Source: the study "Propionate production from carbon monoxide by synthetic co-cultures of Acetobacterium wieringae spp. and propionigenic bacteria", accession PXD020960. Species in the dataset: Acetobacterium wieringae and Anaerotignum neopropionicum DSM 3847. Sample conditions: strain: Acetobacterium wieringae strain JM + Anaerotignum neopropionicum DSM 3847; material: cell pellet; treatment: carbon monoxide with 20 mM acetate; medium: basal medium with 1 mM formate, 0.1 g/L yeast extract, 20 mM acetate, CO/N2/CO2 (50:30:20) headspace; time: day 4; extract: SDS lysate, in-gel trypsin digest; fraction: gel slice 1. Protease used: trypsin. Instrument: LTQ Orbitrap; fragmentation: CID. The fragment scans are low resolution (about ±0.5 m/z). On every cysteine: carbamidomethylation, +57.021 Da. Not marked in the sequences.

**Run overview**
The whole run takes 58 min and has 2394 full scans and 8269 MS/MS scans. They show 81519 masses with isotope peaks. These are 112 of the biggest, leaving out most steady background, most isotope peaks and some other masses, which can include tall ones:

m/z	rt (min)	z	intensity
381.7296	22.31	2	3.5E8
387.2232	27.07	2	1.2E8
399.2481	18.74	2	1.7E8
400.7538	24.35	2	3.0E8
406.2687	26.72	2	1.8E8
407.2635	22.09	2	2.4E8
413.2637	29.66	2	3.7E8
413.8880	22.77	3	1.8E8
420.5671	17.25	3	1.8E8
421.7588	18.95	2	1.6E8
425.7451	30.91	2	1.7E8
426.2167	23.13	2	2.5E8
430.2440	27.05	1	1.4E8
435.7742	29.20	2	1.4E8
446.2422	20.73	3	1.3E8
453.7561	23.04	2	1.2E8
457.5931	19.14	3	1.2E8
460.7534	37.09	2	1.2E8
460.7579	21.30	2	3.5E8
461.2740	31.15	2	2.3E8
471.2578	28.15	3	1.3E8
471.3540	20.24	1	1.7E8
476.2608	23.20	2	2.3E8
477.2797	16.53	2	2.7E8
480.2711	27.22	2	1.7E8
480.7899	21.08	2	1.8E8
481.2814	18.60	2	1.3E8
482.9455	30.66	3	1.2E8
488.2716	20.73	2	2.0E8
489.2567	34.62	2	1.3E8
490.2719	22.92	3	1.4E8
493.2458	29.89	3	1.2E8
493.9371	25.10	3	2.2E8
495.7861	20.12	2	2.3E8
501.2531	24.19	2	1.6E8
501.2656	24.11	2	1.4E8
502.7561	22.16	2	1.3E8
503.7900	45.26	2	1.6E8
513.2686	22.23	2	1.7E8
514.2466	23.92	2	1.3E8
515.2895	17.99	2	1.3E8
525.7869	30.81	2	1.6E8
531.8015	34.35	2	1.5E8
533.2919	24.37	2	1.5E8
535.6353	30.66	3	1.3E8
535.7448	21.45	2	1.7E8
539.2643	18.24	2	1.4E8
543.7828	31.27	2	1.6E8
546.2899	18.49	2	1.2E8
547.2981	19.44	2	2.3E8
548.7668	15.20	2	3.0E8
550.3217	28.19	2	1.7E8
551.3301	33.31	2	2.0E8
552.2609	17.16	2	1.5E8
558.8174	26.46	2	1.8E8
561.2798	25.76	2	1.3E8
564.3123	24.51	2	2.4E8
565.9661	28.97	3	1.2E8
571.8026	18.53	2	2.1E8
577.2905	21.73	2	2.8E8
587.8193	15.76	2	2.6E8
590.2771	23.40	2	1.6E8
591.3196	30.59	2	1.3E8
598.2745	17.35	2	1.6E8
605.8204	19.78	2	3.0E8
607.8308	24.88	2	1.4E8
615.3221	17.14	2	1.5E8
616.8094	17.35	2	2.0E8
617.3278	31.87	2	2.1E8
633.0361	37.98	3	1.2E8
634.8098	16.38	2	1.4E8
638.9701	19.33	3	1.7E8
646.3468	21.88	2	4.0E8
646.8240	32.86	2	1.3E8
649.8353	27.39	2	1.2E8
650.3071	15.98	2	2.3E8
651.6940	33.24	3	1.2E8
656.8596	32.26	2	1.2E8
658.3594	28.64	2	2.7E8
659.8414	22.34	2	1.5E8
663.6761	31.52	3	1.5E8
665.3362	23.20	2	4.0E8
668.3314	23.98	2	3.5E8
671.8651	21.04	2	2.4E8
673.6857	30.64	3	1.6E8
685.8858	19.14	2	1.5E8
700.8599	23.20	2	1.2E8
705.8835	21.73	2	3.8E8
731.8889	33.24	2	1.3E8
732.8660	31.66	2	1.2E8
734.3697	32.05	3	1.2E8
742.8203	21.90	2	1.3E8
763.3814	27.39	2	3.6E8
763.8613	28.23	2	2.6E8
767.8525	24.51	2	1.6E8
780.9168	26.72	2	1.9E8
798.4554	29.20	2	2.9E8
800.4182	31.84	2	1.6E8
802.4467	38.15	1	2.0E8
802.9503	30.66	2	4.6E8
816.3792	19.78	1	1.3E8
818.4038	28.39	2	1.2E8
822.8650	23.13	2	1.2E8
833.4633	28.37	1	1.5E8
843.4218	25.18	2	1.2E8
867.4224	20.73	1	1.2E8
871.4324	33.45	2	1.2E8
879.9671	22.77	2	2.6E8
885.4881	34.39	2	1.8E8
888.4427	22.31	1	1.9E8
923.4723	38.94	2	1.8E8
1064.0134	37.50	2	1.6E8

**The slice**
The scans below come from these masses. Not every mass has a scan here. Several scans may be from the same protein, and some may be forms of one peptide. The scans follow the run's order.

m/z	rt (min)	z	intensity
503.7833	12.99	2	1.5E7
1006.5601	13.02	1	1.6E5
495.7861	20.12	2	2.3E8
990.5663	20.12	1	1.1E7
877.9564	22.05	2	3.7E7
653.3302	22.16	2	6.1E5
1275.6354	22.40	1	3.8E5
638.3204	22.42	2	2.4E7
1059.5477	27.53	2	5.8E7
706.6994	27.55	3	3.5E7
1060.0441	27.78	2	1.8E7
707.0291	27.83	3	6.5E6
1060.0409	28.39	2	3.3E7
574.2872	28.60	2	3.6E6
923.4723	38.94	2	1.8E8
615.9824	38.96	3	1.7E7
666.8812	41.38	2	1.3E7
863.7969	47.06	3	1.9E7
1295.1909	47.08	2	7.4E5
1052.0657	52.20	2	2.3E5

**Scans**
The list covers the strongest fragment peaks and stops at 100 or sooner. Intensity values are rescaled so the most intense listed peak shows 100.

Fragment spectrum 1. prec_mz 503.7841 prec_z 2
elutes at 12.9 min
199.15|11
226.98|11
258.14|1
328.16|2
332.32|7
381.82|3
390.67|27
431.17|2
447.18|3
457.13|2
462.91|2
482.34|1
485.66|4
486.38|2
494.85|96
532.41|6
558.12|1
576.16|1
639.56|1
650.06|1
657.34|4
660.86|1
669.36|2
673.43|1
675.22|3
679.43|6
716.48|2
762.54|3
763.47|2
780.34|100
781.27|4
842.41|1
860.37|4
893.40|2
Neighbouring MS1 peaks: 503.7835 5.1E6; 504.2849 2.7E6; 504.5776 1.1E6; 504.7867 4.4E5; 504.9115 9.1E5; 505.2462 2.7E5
Best hit: IITM[Oxidation]TVGQK - near certain
Source protein: Copper amine oxidase-like N-terminal domain-containing protein (CLNEO_01590, A0A136WHZ4, Anaerotignum neopropionicum)
Peak identities: 780.34 (y7), 494.85 (parent-H2O²⁺), 390.67 (y7²⁺), 226.98 (b2), 199.15 (a2), 332.32 (y3), 679.43 (y6), 532.41 (y5), 860.37 (b8), 781.27 (y7+i), 657.34 (b6-H2O), 675.22 (b6), 381.82 (y7-H2O²⁺)

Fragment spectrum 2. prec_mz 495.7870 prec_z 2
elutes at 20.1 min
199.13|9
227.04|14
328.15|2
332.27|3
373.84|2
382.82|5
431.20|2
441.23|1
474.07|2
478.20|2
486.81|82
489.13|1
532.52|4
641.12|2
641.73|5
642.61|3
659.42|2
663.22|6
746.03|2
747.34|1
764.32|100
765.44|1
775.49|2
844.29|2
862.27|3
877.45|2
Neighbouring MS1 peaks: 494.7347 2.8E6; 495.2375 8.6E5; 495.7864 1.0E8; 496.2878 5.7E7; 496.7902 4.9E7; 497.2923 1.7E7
Relative to scan 1, the neutral mass is about 15.99 Da lighter. The peaks in common include that scan's b2. Shifted by that mass, divided by the ion's charge: scan 1's y6 to 663.22, y7 to 764.32, y7²⁺ to 382.82.
Best hit: IITMTVGQK - near certain
Source protein: Copper amine oxidase-like N-terminal domain-containing protein (CLNEO_01590, A0A136WHZ4, Anaerotignum neopropionicum)
Peak identities: 764.32 (y7), 486.81 (parent-H2O²⁺), 227.04 (b2), 199.13 (a2), 663.22 (y6), 382.82 (y7²⁺), 641.12 (b6-H2O), 328.15 (b3), 765.44 (y7+i)

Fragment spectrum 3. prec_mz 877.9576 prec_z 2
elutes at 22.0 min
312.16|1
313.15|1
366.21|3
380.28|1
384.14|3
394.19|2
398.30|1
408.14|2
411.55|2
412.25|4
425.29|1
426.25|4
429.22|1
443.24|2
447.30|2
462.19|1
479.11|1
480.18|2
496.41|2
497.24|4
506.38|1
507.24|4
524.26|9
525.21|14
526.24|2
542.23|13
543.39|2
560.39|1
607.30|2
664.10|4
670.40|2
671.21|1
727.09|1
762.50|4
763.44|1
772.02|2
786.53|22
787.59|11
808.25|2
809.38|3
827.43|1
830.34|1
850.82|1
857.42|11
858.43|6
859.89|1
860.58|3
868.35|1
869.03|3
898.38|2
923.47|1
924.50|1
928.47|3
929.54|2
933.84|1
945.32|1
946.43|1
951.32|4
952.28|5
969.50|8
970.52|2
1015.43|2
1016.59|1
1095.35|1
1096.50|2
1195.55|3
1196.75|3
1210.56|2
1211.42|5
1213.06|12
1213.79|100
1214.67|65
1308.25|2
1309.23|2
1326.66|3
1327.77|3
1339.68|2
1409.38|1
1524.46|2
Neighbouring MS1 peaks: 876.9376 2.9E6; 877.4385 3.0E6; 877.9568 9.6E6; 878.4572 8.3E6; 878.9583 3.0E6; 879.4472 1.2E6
Best hit: VNGSAIPTSAAPEITNGR - near certain
Source protein: Copper amine oxidase-like N-terminal domain-containing protein (CLNEO_01590, A0A136WHZ4, Anaerotignum neopropionicum)
Peak identities: 1213.79 (y12), 1214.67 (y12+i), 786.53 (y7), 525.21 (b6-NH3), 542.23 (b6), 857.42 (y8), 787.59 (y7+i), 524.26 (b6-H2O), 969.50 (b11), 858.43 (y8+i), 412.25 (b5-NH3), 869.03 (parent-H2O²⁺), 809.38 (b9-H2O), 1326.66 (y13), 928.47 (y9), 1015.43 (y10), 447.30 (y4), 970.52 (b11+i), 543.39 (b6+i), 607.30 (y12²⁺), 526.24 (b6-NH3+i), 929.54 (y9+i), 1016.59 (y10+i), 827.43 (b9)

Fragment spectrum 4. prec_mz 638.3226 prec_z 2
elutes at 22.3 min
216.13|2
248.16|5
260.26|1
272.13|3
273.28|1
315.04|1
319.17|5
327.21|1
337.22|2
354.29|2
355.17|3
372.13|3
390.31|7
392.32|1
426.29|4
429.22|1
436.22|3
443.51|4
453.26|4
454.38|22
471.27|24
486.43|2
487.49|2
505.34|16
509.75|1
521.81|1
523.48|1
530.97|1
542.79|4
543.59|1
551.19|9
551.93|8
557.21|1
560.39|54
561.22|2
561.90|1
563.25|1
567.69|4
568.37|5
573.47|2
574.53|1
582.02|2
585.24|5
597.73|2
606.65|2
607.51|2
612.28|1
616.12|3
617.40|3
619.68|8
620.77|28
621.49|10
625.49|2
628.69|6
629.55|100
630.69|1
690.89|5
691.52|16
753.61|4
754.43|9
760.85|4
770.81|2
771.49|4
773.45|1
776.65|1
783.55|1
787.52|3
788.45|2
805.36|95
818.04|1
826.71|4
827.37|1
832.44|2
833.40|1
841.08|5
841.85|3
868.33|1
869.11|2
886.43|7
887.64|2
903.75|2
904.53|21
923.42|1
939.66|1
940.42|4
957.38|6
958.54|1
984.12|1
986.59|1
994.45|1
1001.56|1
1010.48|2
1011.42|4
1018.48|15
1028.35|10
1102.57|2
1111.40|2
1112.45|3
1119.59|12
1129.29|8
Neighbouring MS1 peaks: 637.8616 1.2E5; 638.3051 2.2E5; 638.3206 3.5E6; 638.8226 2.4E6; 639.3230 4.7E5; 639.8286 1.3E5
Best hit: GVTNVNWDAATK - near certain
Source protein: Copper amine oxidase-like N-terminal domain-containing protein (CLNEO_01590, A0A136WHZ4, Anaerotignum neopropionicum)
Peak identities: 629.55 (parent-H2O²⁺), 805.36 (y7), 560.39 (y10²⁺), 471.27 (b5), 454.38 (b5-NH3), 904.53 (y8), 691.52 (y6), 505.34 (y5), 1018.48 (y9), 1119.59 (y10), 1028.35 (b10), 551.19 (y10-H2O²⁺), 754.43 (b7-NH3), 390.31 (y4), 957.38 (b9), 248.16 (y2), 568.37 (b6-NH3), 585.24 (b6), 319.17 (y3), 771.49 (b7), 940.42 (b9-NH3), 453.26 (b5-H2O), 1011.42 (b10-NH3), 1112.45 (b11-NH3), 787.52 (y7-H2O), 355.17 (b4-NH3), 1111.40 (b11-H2O), 788.45 (y7-H2O+i), 958.54 (b9+i)

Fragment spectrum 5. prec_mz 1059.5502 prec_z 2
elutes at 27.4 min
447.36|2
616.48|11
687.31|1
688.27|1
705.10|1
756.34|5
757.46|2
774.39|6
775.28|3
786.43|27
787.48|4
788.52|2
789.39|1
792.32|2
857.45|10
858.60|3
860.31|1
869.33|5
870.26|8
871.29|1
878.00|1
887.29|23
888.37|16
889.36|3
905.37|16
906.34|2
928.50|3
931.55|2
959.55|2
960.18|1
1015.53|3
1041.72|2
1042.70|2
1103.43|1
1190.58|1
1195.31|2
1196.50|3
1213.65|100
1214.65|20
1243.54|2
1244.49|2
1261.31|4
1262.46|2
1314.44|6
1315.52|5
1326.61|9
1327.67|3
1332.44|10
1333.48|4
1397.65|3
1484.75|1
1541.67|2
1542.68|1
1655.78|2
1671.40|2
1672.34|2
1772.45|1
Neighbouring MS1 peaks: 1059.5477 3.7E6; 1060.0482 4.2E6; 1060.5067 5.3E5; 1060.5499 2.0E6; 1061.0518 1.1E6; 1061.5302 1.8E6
Against scan 3, this peptide measures about 363.19 Da heavier. Recurring here: that scan's y4, y7, y8, y9, y10, y12 and y13. Moved by the same mass: that scan's b6 to 905.37 (b9 here), b9 to 1190.58 (b12 here), b11 to 1332.44 (b14 here).
Best hit: TVYVNGSAIPTSAAPEITNGR - near certain
Source protein: Copper amine oxidase-like N-terminal domain-containing protein (CLNEO_01590, A0A136WHZ4, Anaerotignum neopropionicum)
Peak identities: 1213.65 (y12), 786.43 (y7), 887.29 (b9-H2O), 1214.65 (y12+i), 905.37 (b9), 616.48 (b6-H2O), 1332.44 (b14), 857.45 (y8), 1326.61 (y13), 774.39 (b8-H2O), 1314.44 (b14-H2O), 787.48 (y7+i), 1333.48 (b14+i), 1015.53 (y10), 928.50 (y9), 1397.65 (y14), 1196.50 (y12-NH3), 1327.67 (y13+i), 858.60 (y8+i), 447.36 (y4), 792.32 (b8), 906.34 (b9+i), 1190.58 (b12)

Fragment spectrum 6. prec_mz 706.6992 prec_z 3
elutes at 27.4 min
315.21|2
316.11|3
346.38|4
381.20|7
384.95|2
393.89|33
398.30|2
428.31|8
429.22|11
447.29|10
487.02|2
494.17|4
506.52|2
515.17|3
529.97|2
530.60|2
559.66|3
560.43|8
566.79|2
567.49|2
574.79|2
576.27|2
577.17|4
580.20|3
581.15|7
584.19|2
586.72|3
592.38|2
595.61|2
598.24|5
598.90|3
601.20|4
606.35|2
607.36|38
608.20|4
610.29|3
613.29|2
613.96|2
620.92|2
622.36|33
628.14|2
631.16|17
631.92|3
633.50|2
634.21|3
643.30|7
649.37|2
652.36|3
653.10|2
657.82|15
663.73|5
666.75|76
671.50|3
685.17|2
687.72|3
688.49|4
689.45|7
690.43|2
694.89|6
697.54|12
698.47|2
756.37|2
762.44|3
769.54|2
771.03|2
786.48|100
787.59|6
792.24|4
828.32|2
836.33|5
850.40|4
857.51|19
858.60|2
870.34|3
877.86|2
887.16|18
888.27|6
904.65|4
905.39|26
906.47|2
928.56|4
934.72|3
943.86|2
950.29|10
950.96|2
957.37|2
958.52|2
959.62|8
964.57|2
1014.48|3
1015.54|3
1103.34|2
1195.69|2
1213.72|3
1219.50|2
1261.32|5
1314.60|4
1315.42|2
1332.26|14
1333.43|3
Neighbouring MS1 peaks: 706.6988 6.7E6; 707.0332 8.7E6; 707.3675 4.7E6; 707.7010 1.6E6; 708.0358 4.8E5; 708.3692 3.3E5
Same neutral mass as scan 5, in a different charge state and at about the same time. Shared peaks include that scan's b9, y4, y7, y8, y9, y10 and y12.
Best hit: TVYVNGSAIPTSAAPEITNGR - near certain
Source protein: Copper amine oxidase-like N-terminal domain-containing protein (CLNEO_01590, A0A136WHZ4, Anaerotignum neopropionicum)
Peak identities: 786.48 (y7), 666.75 (b14²⁺), 607.36 (y12²⁺), 622.36 (b13-H2O²⁺), 393.89 (y7²⁺), 905.39 (b9), 857.51 (y8), 887.16 (b18²⁺), 631.16 (b13²⁺), 657.82 (b14-H2O²⁺), 429.22 (y4-H2O or y8²⁺), 447.29 (y4), 560.43 (y5), 959.62 (y19²⁺), 689.45 (y6), 787.59 (y7+i), 928.56 (y9), 1015.54 (y10), 1213.72 (y12), 858.60 (y8+i), 906.47 (b9+i)

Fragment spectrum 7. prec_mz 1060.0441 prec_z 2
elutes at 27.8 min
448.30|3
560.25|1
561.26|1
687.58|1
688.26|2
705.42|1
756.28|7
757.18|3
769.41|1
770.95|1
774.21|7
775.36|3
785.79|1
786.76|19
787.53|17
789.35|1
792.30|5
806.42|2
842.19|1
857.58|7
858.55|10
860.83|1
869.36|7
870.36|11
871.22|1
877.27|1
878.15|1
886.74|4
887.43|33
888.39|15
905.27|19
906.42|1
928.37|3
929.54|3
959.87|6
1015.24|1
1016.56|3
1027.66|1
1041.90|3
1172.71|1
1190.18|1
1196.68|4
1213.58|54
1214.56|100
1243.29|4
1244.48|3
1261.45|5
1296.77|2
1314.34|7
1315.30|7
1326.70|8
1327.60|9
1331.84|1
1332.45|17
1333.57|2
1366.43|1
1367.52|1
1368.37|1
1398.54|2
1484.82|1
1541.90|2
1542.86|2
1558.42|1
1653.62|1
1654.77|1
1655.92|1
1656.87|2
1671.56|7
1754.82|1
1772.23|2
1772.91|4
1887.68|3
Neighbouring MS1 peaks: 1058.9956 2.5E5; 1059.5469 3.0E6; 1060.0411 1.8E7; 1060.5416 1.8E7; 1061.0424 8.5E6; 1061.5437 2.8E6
Against scan 5, this peptide measures about 0.99 Da heavier. Shared peaks include that scan's b8, b9 and b14.
Best hit: TVYVNGSAIPTSAAPEITN[Deamidated]GR - near certain
Source protein: Copper amine oxidase-like N-terminal domain-containing protein (CLNEO_01590, A0A136WHZ4, Anaerotignum neopropionicum)
Peak identities: 1214.56 (y12), 887.43 (b9-H2O), 905.27 (b9), 1332.45 (b14), 858.55 (y8), 1327.60 (y13), 774.21 (b8-H2O), 869.36 (y18-H2O²⁺), 1671.56 (b17), 959.87 (y19²⁺), 792.30 (b8), 1261.45 (b13), 1196.68 (y12-H2O), 1772.91 (b18), 929.54 (y9), 1887.68 (b19), 1016.56 (y10), 448.30 (y4), 1398.54 (y14), 1656.87 (y17), 1333.57 (b14+i), 906.42 (b9+i)

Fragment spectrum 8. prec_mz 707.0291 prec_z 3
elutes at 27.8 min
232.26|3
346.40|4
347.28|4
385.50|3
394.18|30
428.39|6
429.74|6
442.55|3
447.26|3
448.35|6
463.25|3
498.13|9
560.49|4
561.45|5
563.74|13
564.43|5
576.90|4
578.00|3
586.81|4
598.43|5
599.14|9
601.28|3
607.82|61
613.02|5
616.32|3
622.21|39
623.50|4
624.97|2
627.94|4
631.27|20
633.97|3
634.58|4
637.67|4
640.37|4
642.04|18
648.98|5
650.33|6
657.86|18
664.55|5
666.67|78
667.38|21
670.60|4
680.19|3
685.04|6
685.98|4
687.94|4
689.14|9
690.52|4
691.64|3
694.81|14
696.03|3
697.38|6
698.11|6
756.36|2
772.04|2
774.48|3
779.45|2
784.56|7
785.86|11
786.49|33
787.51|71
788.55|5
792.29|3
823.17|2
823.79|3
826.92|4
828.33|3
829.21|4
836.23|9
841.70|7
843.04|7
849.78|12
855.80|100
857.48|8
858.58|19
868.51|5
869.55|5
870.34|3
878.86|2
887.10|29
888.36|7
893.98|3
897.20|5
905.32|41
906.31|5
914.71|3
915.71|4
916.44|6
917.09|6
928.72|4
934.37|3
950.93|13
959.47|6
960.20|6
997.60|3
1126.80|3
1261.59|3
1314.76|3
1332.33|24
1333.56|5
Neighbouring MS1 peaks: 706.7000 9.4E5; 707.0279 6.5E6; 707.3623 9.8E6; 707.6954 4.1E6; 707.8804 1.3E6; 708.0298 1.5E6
The same neutral mass as scan 7, at another charge and at about the same time. Shared peaks include scan 7's b8, b9, b13 and y8.
Best hit: TVYVNGSAIPTSAAPEITN[Deamidated]GR - near certain
Source protein: Copper amine oxidase-like N-terminal domain-containing protein (CLNEO_01590, A0A136WHZ4, Anaerotignum neopropionicum)
Peak identities: 666.67 (b14²⁺), 787.51 (y7), 607.82 (y12²⁺), 905.32 (b9), 622.21 (b13-H2O²⁺), 394.18 (y7²⁺), 887.10 (b18²⁺), 631.27 (b13²⁺), 858.58 (y8), 657.86 (b14-H2O²⁺), 950.93 (y19-H2O²⁺), 836.23 (b17²⁺), 599.14 (y12-H2O²⁺ or y12-NH3²⁺), 906.31 (b9+i), 788.55 (y7+i), 347.28 (y3), 1261.59 (b13), 792.29 (b8), 463.25 (b4), 616.32 (b6-H2O)

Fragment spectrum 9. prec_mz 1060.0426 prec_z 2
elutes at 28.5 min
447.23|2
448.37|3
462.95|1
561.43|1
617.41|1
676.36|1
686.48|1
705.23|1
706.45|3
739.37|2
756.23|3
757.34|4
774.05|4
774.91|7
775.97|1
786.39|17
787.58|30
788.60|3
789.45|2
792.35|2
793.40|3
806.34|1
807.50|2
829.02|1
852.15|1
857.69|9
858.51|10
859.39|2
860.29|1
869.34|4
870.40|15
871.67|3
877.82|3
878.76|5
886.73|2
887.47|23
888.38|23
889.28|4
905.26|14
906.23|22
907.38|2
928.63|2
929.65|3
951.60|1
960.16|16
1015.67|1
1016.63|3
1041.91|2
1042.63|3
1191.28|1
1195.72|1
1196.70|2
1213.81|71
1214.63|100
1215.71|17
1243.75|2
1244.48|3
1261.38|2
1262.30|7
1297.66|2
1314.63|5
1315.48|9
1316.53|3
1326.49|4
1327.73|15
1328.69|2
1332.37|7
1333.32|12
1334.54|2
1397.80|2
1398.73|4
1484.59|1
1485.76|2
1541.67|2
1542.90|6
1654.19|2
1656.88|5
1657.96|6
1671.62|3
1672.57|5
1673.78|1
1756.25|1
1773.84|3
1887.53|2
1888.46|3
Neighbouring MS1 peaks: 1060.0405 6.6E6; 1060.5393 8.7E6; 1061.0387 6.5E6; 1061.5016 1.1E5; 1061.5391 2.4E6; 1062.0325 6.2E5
The same precursor as scan 7. The peaks in common include scan 7's y8, y9, y10, y12, y13, y14, y17 and y19²⁺.
Best hit: TVYVNGSAIPTSAAPEITN[Deamidated]GR - likely; alternatively TVYVN[Deamidated]GSAIPTSAAPEITNGR - long shot
Source protein: Copper amine oxidase-like N-terminal domain-containing protein (CLNEO_01590, A0A136WHZ4, Anaerotignum neopropionicum)
Peak identities for the first candidate: 1214.63 (y12), 787.58 (y7), 888.38 (b9-NH3), 887.47 (b9-H2O), 1215.71 (y12+i), 960.16 (y19²⁺), 1327.73 (y13), 905.26 (b9), 858.51 (y8), 1657.96 (y17+i), 1542.90 (y16), 878.76 (y18²⁺), 1656.88 (y17), 1314.63 (b14-H2O), 1398.73 (y14), 889.28 (b9-NH3+i), 1016.63 (y10), 448.37 (y4), 788.60 (y7+i), 929.65 (y9), 1196.70 (y12-H2O), 792.35 (b8), 1243.75 (b13-H2O), 1328.69 (y13+i), 859.39 (y8+i)

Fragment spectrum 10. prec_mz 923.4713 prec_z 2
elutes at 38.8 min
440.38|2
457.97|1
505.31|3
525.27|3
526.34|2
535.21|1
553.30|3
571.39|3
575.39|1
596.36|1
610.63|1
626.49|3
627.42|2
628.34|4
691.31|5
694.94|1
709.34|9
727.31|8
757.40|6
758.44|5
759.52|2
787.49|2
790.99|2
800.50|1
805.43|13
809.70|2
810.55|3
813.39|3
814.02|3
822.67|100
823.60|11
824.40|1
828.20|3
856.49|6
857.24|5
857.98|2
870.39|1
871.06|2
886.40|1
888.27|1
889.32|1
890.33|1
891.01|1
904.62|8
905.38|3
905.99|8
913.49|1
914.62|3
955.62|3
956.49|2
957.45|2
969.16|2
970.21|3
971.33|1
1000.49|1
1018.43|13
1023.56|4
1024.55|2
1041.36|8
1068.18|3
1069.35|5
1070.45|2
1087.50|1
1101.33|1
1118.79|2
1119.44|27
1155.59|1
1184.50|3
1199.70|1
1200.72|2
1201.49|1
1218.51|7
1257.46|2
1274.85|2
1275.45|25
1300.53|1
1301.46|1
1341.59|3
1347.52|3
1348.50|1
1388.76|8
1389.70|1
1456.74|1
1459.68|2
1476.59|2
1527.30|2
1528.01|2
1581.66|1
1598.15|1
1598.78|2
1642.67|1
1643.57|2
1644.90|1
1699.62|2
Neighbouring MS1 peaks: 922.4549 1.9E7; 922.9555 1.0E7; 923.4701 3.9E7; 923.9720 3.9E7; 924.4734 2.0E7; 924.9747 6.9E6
Relative to scan 4, the neutral mass is about 570.30 Da heavier. Shared peaks include scan 4's y5, y6, y7, y8, y9 and y10. Shifted by that mass: scan 4's b5 to 1041.36 (b11 here), b7 to 1341.59 (b13 here), b10 to 1598.78 (b16 here).
Best hit: DLGTALGVTNVNWDAATK - near certain
Source protein: Copper amine oxidase-like N-terminal domain-containing protein (CLNEO_01590, A0A136WHZ4, Anaerotignum neopropionicum)
Peak identities: 1119.44 (y10), 1275.45 (y12), 1018.43 (y9), 805.43 (y7), 709.34 (b8-H2O), 1388.76 (y13), 904.62 (y8), 727.31 (b8), 1041.36 (b11), 1218.51 (y11), 691.31 (y6), 1023.56 (b11-H2O), 628.34 (b7), 828.20 (b9), 1341.59 (b13), 505.31 (y5), 553.30 (b6-H2O), 810.55 (b9-H2O), 571.39 (b6), 1598.78 (b16), 1699.62 (b17), 1024.55 (b11-H2O+i), 1389.70 (y13+i)

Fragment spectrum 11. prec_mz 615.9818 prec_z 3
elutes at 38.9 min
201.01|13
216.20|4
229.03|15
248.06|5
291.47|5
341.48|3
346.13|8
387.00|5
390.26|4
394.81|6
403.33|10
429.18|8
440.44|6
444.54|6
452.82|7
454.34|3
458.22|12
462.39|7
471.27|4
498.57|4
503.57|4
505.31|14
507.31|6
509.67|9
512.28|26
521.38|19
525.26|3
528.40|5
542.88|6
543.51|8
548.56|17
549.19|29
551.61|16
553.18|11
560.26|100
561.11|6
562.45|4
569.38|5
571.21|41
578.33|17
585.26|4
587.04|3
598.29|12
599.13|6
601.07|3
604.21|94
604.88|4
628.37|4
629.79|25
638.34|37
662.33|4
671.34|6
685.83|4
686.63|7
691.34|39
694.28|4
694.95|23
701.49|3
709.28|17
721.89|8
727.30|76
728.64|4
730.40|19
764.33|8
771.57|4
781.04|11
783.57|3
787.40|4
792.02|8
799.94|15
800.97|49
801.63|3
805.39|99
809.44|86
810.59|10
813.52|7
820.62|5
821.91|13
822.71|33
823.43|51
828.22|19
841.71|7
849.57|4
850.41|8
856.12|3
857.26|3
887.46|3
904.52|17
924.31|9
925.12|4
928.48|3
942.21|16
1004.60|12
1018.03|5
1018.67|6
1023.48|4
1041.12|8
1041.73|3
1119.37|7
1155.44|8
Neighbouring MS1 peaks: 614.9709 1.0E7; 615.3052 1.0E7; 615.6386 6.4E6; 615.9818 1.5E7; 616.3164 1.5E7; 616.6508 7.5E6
Same neutral mass as scan 10, at another charge and at about the same time. Shared peaks include scan 10's b7, b8, b9, y5, y6, y7, y8 and y10.
Best hit: DLGTALGVTNVNWDAATK - near certain
Source protein: Copper amine oxidase-like N-terminal domain-containing protein (CLNEO_01590, A0A136WHZ4, Anaerotignum neopropionicum)
Peak identities: 560.26 (y10²⁺), 805.39 (y7), 809.44 (y16²⁺), 727.30 (b8), 571.21 (b6), 691.34 (y6), 638.34 (y12²⁺), 512.28 (b11-H2O²⁺), 694.95 (y13²⁺), 730.40 (y14²⁺), 828.22 (b9), 521.38 (b11²⁺), 904.52 (y8), 578.33 (b12²⁺), 709.28 (b8-H2O), 942.21 (b10), 799.94 (b16²⁺), 229.03 (b2), 505.31 (y5), 201.01 (a2), 458.22 (b5), 781.04 (y15²⁺), 553.18 (b6-H2O), 403.33 (y7²⁺), 924.31 (b10-H2O), 509.67 (y9²⁺), 1155.44 (b12), 346.13 (y6²⁺), 1119.37 (y10), 248.06 (y2), 387.00 (b4), 390.26 (y4), 925.12 (b10-H2O+i), 628.37 (b7)

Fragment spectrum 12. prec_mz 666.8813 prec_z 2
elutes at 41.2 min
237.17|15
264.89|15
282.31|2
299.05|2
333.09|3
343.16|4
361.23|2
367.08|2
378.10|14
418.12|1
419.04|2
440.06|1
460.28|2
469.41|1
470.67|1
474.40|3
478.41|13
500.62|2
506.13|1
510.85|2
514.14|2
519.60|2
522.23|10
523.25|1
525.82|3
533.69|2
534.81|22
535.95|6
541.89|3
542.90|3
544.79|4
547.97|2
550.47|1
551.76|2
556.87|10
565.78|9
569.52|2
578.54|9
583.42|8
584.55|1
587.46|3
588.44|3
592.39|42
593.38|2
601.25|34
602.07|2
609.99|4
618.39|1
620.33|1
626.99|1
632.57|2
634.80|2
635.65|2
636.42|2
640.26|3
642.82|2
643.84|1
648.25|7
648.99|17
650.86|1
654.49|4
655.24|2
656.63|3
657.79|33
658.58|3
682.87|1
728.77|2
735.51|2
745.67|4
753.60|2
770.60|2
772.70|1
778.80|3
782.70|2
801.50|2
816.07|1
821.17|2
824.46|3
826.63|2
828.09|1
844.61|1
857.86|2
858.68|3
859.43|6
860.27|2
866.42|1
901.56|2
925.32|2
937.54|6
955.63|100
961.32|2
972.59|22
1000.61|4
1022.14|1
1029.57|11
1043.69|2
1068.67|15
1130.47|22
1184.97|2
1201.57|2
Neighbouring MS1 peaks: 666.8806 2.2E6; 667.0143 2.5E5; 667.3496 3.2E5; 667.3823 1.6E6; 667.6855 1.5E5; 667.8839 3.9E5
Best hit: TYLPLRDLGTAL - near certain
Source protein: Copper amine oxidase-like N-terminal domain-containing protein (CLNEO_01590, A0A136WHZ4, Anaerotignum neopropionicum)
Peak identities: 955.63 (y9), 592.39 (b11-H2O²⁺), 601.25 (b11²⁺), 657.79 (parent-H2O²⁺), 1130.47 (b10), 534.81 (y10²⁺), 972.59 (b8), 264.89 (b2), 237.17 (a2), 1068.67 (y10), 378.10 (b3), 478.41 (y9²⁺), 1029.57 (b9), 565.78 (b10²⁺), 937.54 (y9-H2O), 859.43 (b7), 343.16 (y4-H2O), 588.44 (b5), 858.68 (y8), 474.40 (y5), 860.27 (b7+i), 1201.57 (b11), 361.23 (y4)

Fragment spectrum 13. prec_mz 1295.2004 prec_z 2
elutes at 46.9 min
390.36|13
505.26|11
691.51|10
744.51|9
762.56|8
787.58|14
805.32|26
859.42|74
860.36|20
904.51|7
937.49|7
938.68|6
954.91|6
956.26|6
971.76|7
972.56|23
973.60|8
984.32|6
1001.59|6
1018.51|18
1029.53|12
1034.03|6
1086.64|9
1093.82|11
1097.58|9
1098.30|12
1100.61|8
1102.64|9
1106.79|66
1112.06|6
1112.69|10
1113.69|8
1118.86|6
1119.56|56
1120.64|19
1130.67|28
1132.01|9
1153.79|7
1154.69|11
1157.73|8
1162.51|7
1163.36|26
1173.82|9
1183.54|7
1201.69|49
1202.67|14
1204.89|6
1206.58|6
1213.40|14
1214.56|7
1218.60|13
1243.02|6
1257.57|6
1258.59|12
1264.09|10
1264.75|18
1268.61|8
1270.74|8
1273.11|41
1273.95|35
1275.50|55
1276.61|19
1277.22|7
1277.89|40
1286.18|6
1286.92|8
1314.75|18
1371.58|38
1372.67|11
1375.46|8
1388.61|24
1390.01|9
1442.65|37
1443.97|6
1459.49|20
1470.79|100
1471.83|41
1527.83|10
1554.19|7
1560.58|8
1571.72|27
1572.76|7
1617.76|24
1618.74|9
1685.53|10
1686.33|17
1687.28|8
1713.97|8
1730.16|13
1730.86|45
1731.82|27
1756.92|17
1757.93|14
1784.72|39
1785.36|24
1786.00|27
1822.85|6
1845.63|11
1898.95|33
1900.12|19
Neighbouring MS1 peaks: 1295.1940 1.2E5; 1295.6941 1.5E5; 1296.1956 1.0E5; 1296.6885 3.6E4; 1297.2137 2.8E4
Relative to scan 10, this peptide measures about 743.46 Da heavier. The peaks in common include scan 10's y6, y7, y8, y9, y10, y11, y12 and y13. Moved by the same mass: that scan's b6 to 1314.75 (b12 here), b7 to 1371.58 (b13 here), b8 to 1470.79 (b14 here), b9 to 1571.72 (b15 here), b11 to 1784.72 (b17 here).
Best hit: TYLPLRDLGTALGVTNVNWDAATK - very likely
Source protein: Copper amine oxidase-like N-terminal domain-containing protein (CLNEO_01590, A0A136WHZ4, Anaerotignum neopropionicum)
Peak identities: 1470.79 (b14), 859.42 (b7), 1106.79 (y21²⁺), 1119.56 (y10), 1275.50 (y12), 1201.69 (b11), 1730.86 (y17), 1471.83 (b14+i), 1784.72 (b17), 1371.58 (b13), 1898.95 (b18), 1130.67 (b10), 1571.72 (b15), 1731.82 (y17+i), 1163.36 (y22²⁺), 805.32 (y7), 1388.61 (y13), 1617.76 (y16), 972.56 (b8), 860.36 (b7+i), 1459.49 (y14), 1900.12 (b18+i), 1276.61 (y12+i), 1120.64 (y10+i), 1018.51 (y9), 1314.75 (b12), 1202.67 (b11+i), 390.36 (y4), 1218.60 (y11), 1258.59 (y12-NH3), 1029.53 (b9), 505.26 (y5), 1372.67 (b13+i), 1112.69 (b10-H2O), 691.51 (y6), 1618.74 (y16+i), 744.51 (b6), 1102.64 (a10), 1100.61 (b20²⁺), 973.60 (b8+i), 1560.58 (y15), 904.51 (y8), 1572.76 (b15+i), 1183.54 (b11-H2O), 1286.18 (parent-H2O²⁺), 1257.57 (y12-H2O)

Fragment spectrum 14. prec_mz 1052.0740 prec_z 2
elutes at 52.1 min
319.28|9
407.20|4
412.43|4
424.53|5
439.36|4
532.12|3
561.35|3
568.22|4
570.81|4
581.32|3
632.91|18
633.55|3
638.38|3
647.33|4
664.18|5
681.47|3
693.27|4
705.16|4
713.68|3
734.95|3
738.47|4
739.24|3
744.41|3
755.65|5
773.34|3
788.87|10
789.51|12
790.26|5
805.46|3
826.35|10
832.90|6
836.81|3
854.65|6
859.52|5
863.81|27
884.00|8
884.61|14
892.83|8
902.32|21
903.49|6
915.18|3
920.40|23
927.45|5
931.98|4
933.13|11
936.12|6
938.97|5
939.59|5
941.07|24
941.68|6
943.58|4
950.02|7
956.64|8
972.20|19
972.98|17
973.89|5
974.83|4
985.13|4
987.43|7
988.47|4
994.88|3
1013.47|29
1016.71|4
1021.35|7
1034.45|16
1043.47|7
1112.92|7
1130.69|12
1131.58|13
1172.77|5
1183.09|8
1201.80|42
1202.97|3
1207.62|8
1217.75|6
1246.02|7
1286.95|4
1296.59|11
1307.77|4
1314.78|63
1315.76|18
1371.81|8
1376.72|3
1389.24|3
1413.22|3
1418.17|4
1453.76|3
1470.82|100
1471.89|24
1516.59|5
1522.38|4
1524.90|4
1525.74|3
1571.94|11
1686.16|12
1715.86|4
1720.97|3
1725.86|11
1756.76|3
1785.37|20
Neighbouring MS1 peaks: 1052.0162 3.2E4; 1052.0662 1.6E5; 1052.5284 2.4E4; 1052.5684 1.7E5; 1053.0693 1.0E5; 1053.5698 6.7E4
Relative to scan 13, the neutral mass is about 486.25 Da lighter. The peaks in common include scan 13's b6, b7, b10, b11, b12, b13, b14 and b15. Moved by the same mass: that scan's y7 to 319.28 (y2 here), y9 to 532.12 (y4 here), y10 to 633.55 (y5 here), y12 to 789.51 (y7 here), y13 to 902.32 (y8 here).
Best hit: TYLPLRDLGTALGVTNVNW - near certain
Source protein: Copper amine oxidase-like N-terminal domain-containing protein (CLNEO_01590, A0A136WHZ4, Anaerotignum neopropionicum)
Peak identities: 1470.82 (b14), 1314.78 (b12), 1201.80 (b11), 863.81 (y16²⁺), 1471.89 (b14+i), 920.40 (y17²⁺), 902.32 (y8), 1315.76 (b12+i), 1131.58 (y11), 1130.69 (b10), 789.51 (y7), 1686.16 (b16), 1296.59 (b12-H2O), 1725.86 (y16), 1571.94 (b15), 319.28 (y2), 1371.81 (b13), 903.49 (y8+i), 859.52 (b7), 744.41 (b6), 1453.76 (b14-NH3), 532.12 (y4), 1202.97 (b11+i), 633.55 (y5)

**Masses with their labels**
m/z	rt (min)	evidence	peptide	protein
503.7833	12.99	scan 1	IITM[Oxidation]TVGQK	Copper amine oxidase-like N-terminal domain-containing protein (A0A136WHZ4)
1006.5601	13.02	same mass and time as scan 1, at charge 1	IITM[Oxidation]TVGQK	Copper amine oxidase-like N-terminal domain-containing protein (A0A136WHZ4)
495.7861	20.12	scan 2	IITMTVGQK	Copper amine oxidase-like N-terminal domain-containing protein (A0A136WHZ4)
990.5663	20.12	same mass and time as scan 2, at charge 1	IITMTVGQK	Copper amine oxidase-like N-terminal domain-containing protein (A0A136WHZ4)
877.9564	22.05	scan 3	VNGSAIPTSAAPEITNGR	Copper amine oxidase-like N-terminal domain-containing protein (A0A136WHZ4)
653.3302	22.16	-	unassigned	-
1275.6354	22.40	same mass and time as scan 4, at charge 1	GVTNVNWDAATK	Copper amine oxidase-like N-terminal domain-containing protein (A0A136WHZ4)
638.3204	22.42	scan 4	GVTNVNWDAATK	Copper amine oxidase-like N-terminal domain-containing protein (A0A136WHZ4)
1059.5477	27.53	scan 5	TVYVNGSAIPTSAAPEITNGR	Copper amine oxidase-like N-terminal domain-containing protein (A0A136WHZ4)
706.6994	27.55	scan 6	TVYVNGSAIPTSAAPEITNGR	Copper amine oxidase-like N-terminal domain-containing protein (A0A136WHZ4)
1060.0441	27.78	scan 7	TVYVNGSAIPTSAAPEITN[Deamidated]GR	Copper amine oxidase-like N-terminal domain-containing protein (A0A136WHZ4)
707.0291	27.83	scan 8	TVYVNGSAIPTSAAPEITN[Deamidated]GR	Copper amine oxidase-like N-terminal domain-containing protein (A0A136WHZ4)
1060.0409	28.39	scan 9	TVYVNGSAIPTSAAPEITN[Deamidated]GR (site uncertain)	Copper amine oxidase-like N-terminal domain-containing protein (A0A136WHZ4)
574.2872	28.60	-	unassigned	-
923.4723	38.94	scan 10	DLGTALGVTNVNWDAATK	Copper amine oxidase-like N-terminal domain-containing protein (A0A136WHZ4)
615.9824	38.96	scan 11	DLGTALGVTNVNWDAATK	Copper amine oxidase-like N-terminal domain-containing protein (A0A136WHZ4)
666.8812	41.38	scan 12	TYLPLRDLGTAL	Copper amine oxidase-like N-terminal domain-containing protein (A0A136WHZ4)
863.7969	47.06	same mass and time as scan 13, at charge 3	TYLPLRDLGTALGVTNVNWDAATK	Copper amine oxidase-like N-terminal domain-containing protein (A0A136WHZ4)
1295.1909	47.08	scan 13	TYLPLRDLGTALGVTNVNWDAATK	Copper amine oxidase-like N-terminal domain-containing protein (A0A136WHZ4)
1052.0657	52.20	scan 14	TYLPLRDLGTALGVTNVNW	Copper amine oxidase-like N-terminal domain-containing protein (A0A136WHZ4)

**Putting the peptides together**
- Scans 1, 2, 3, 4, 5, 6, 7, 8, 9, 10, 11, 12, 13 and 14: 8 peptides of Copper amine oxidase-like N-terminal domain-containing protein (CLNEO_01590, A0A136WHZ4, Anaerotignum neopropionicum). These scans cover residues 744-797 of its 802 residues.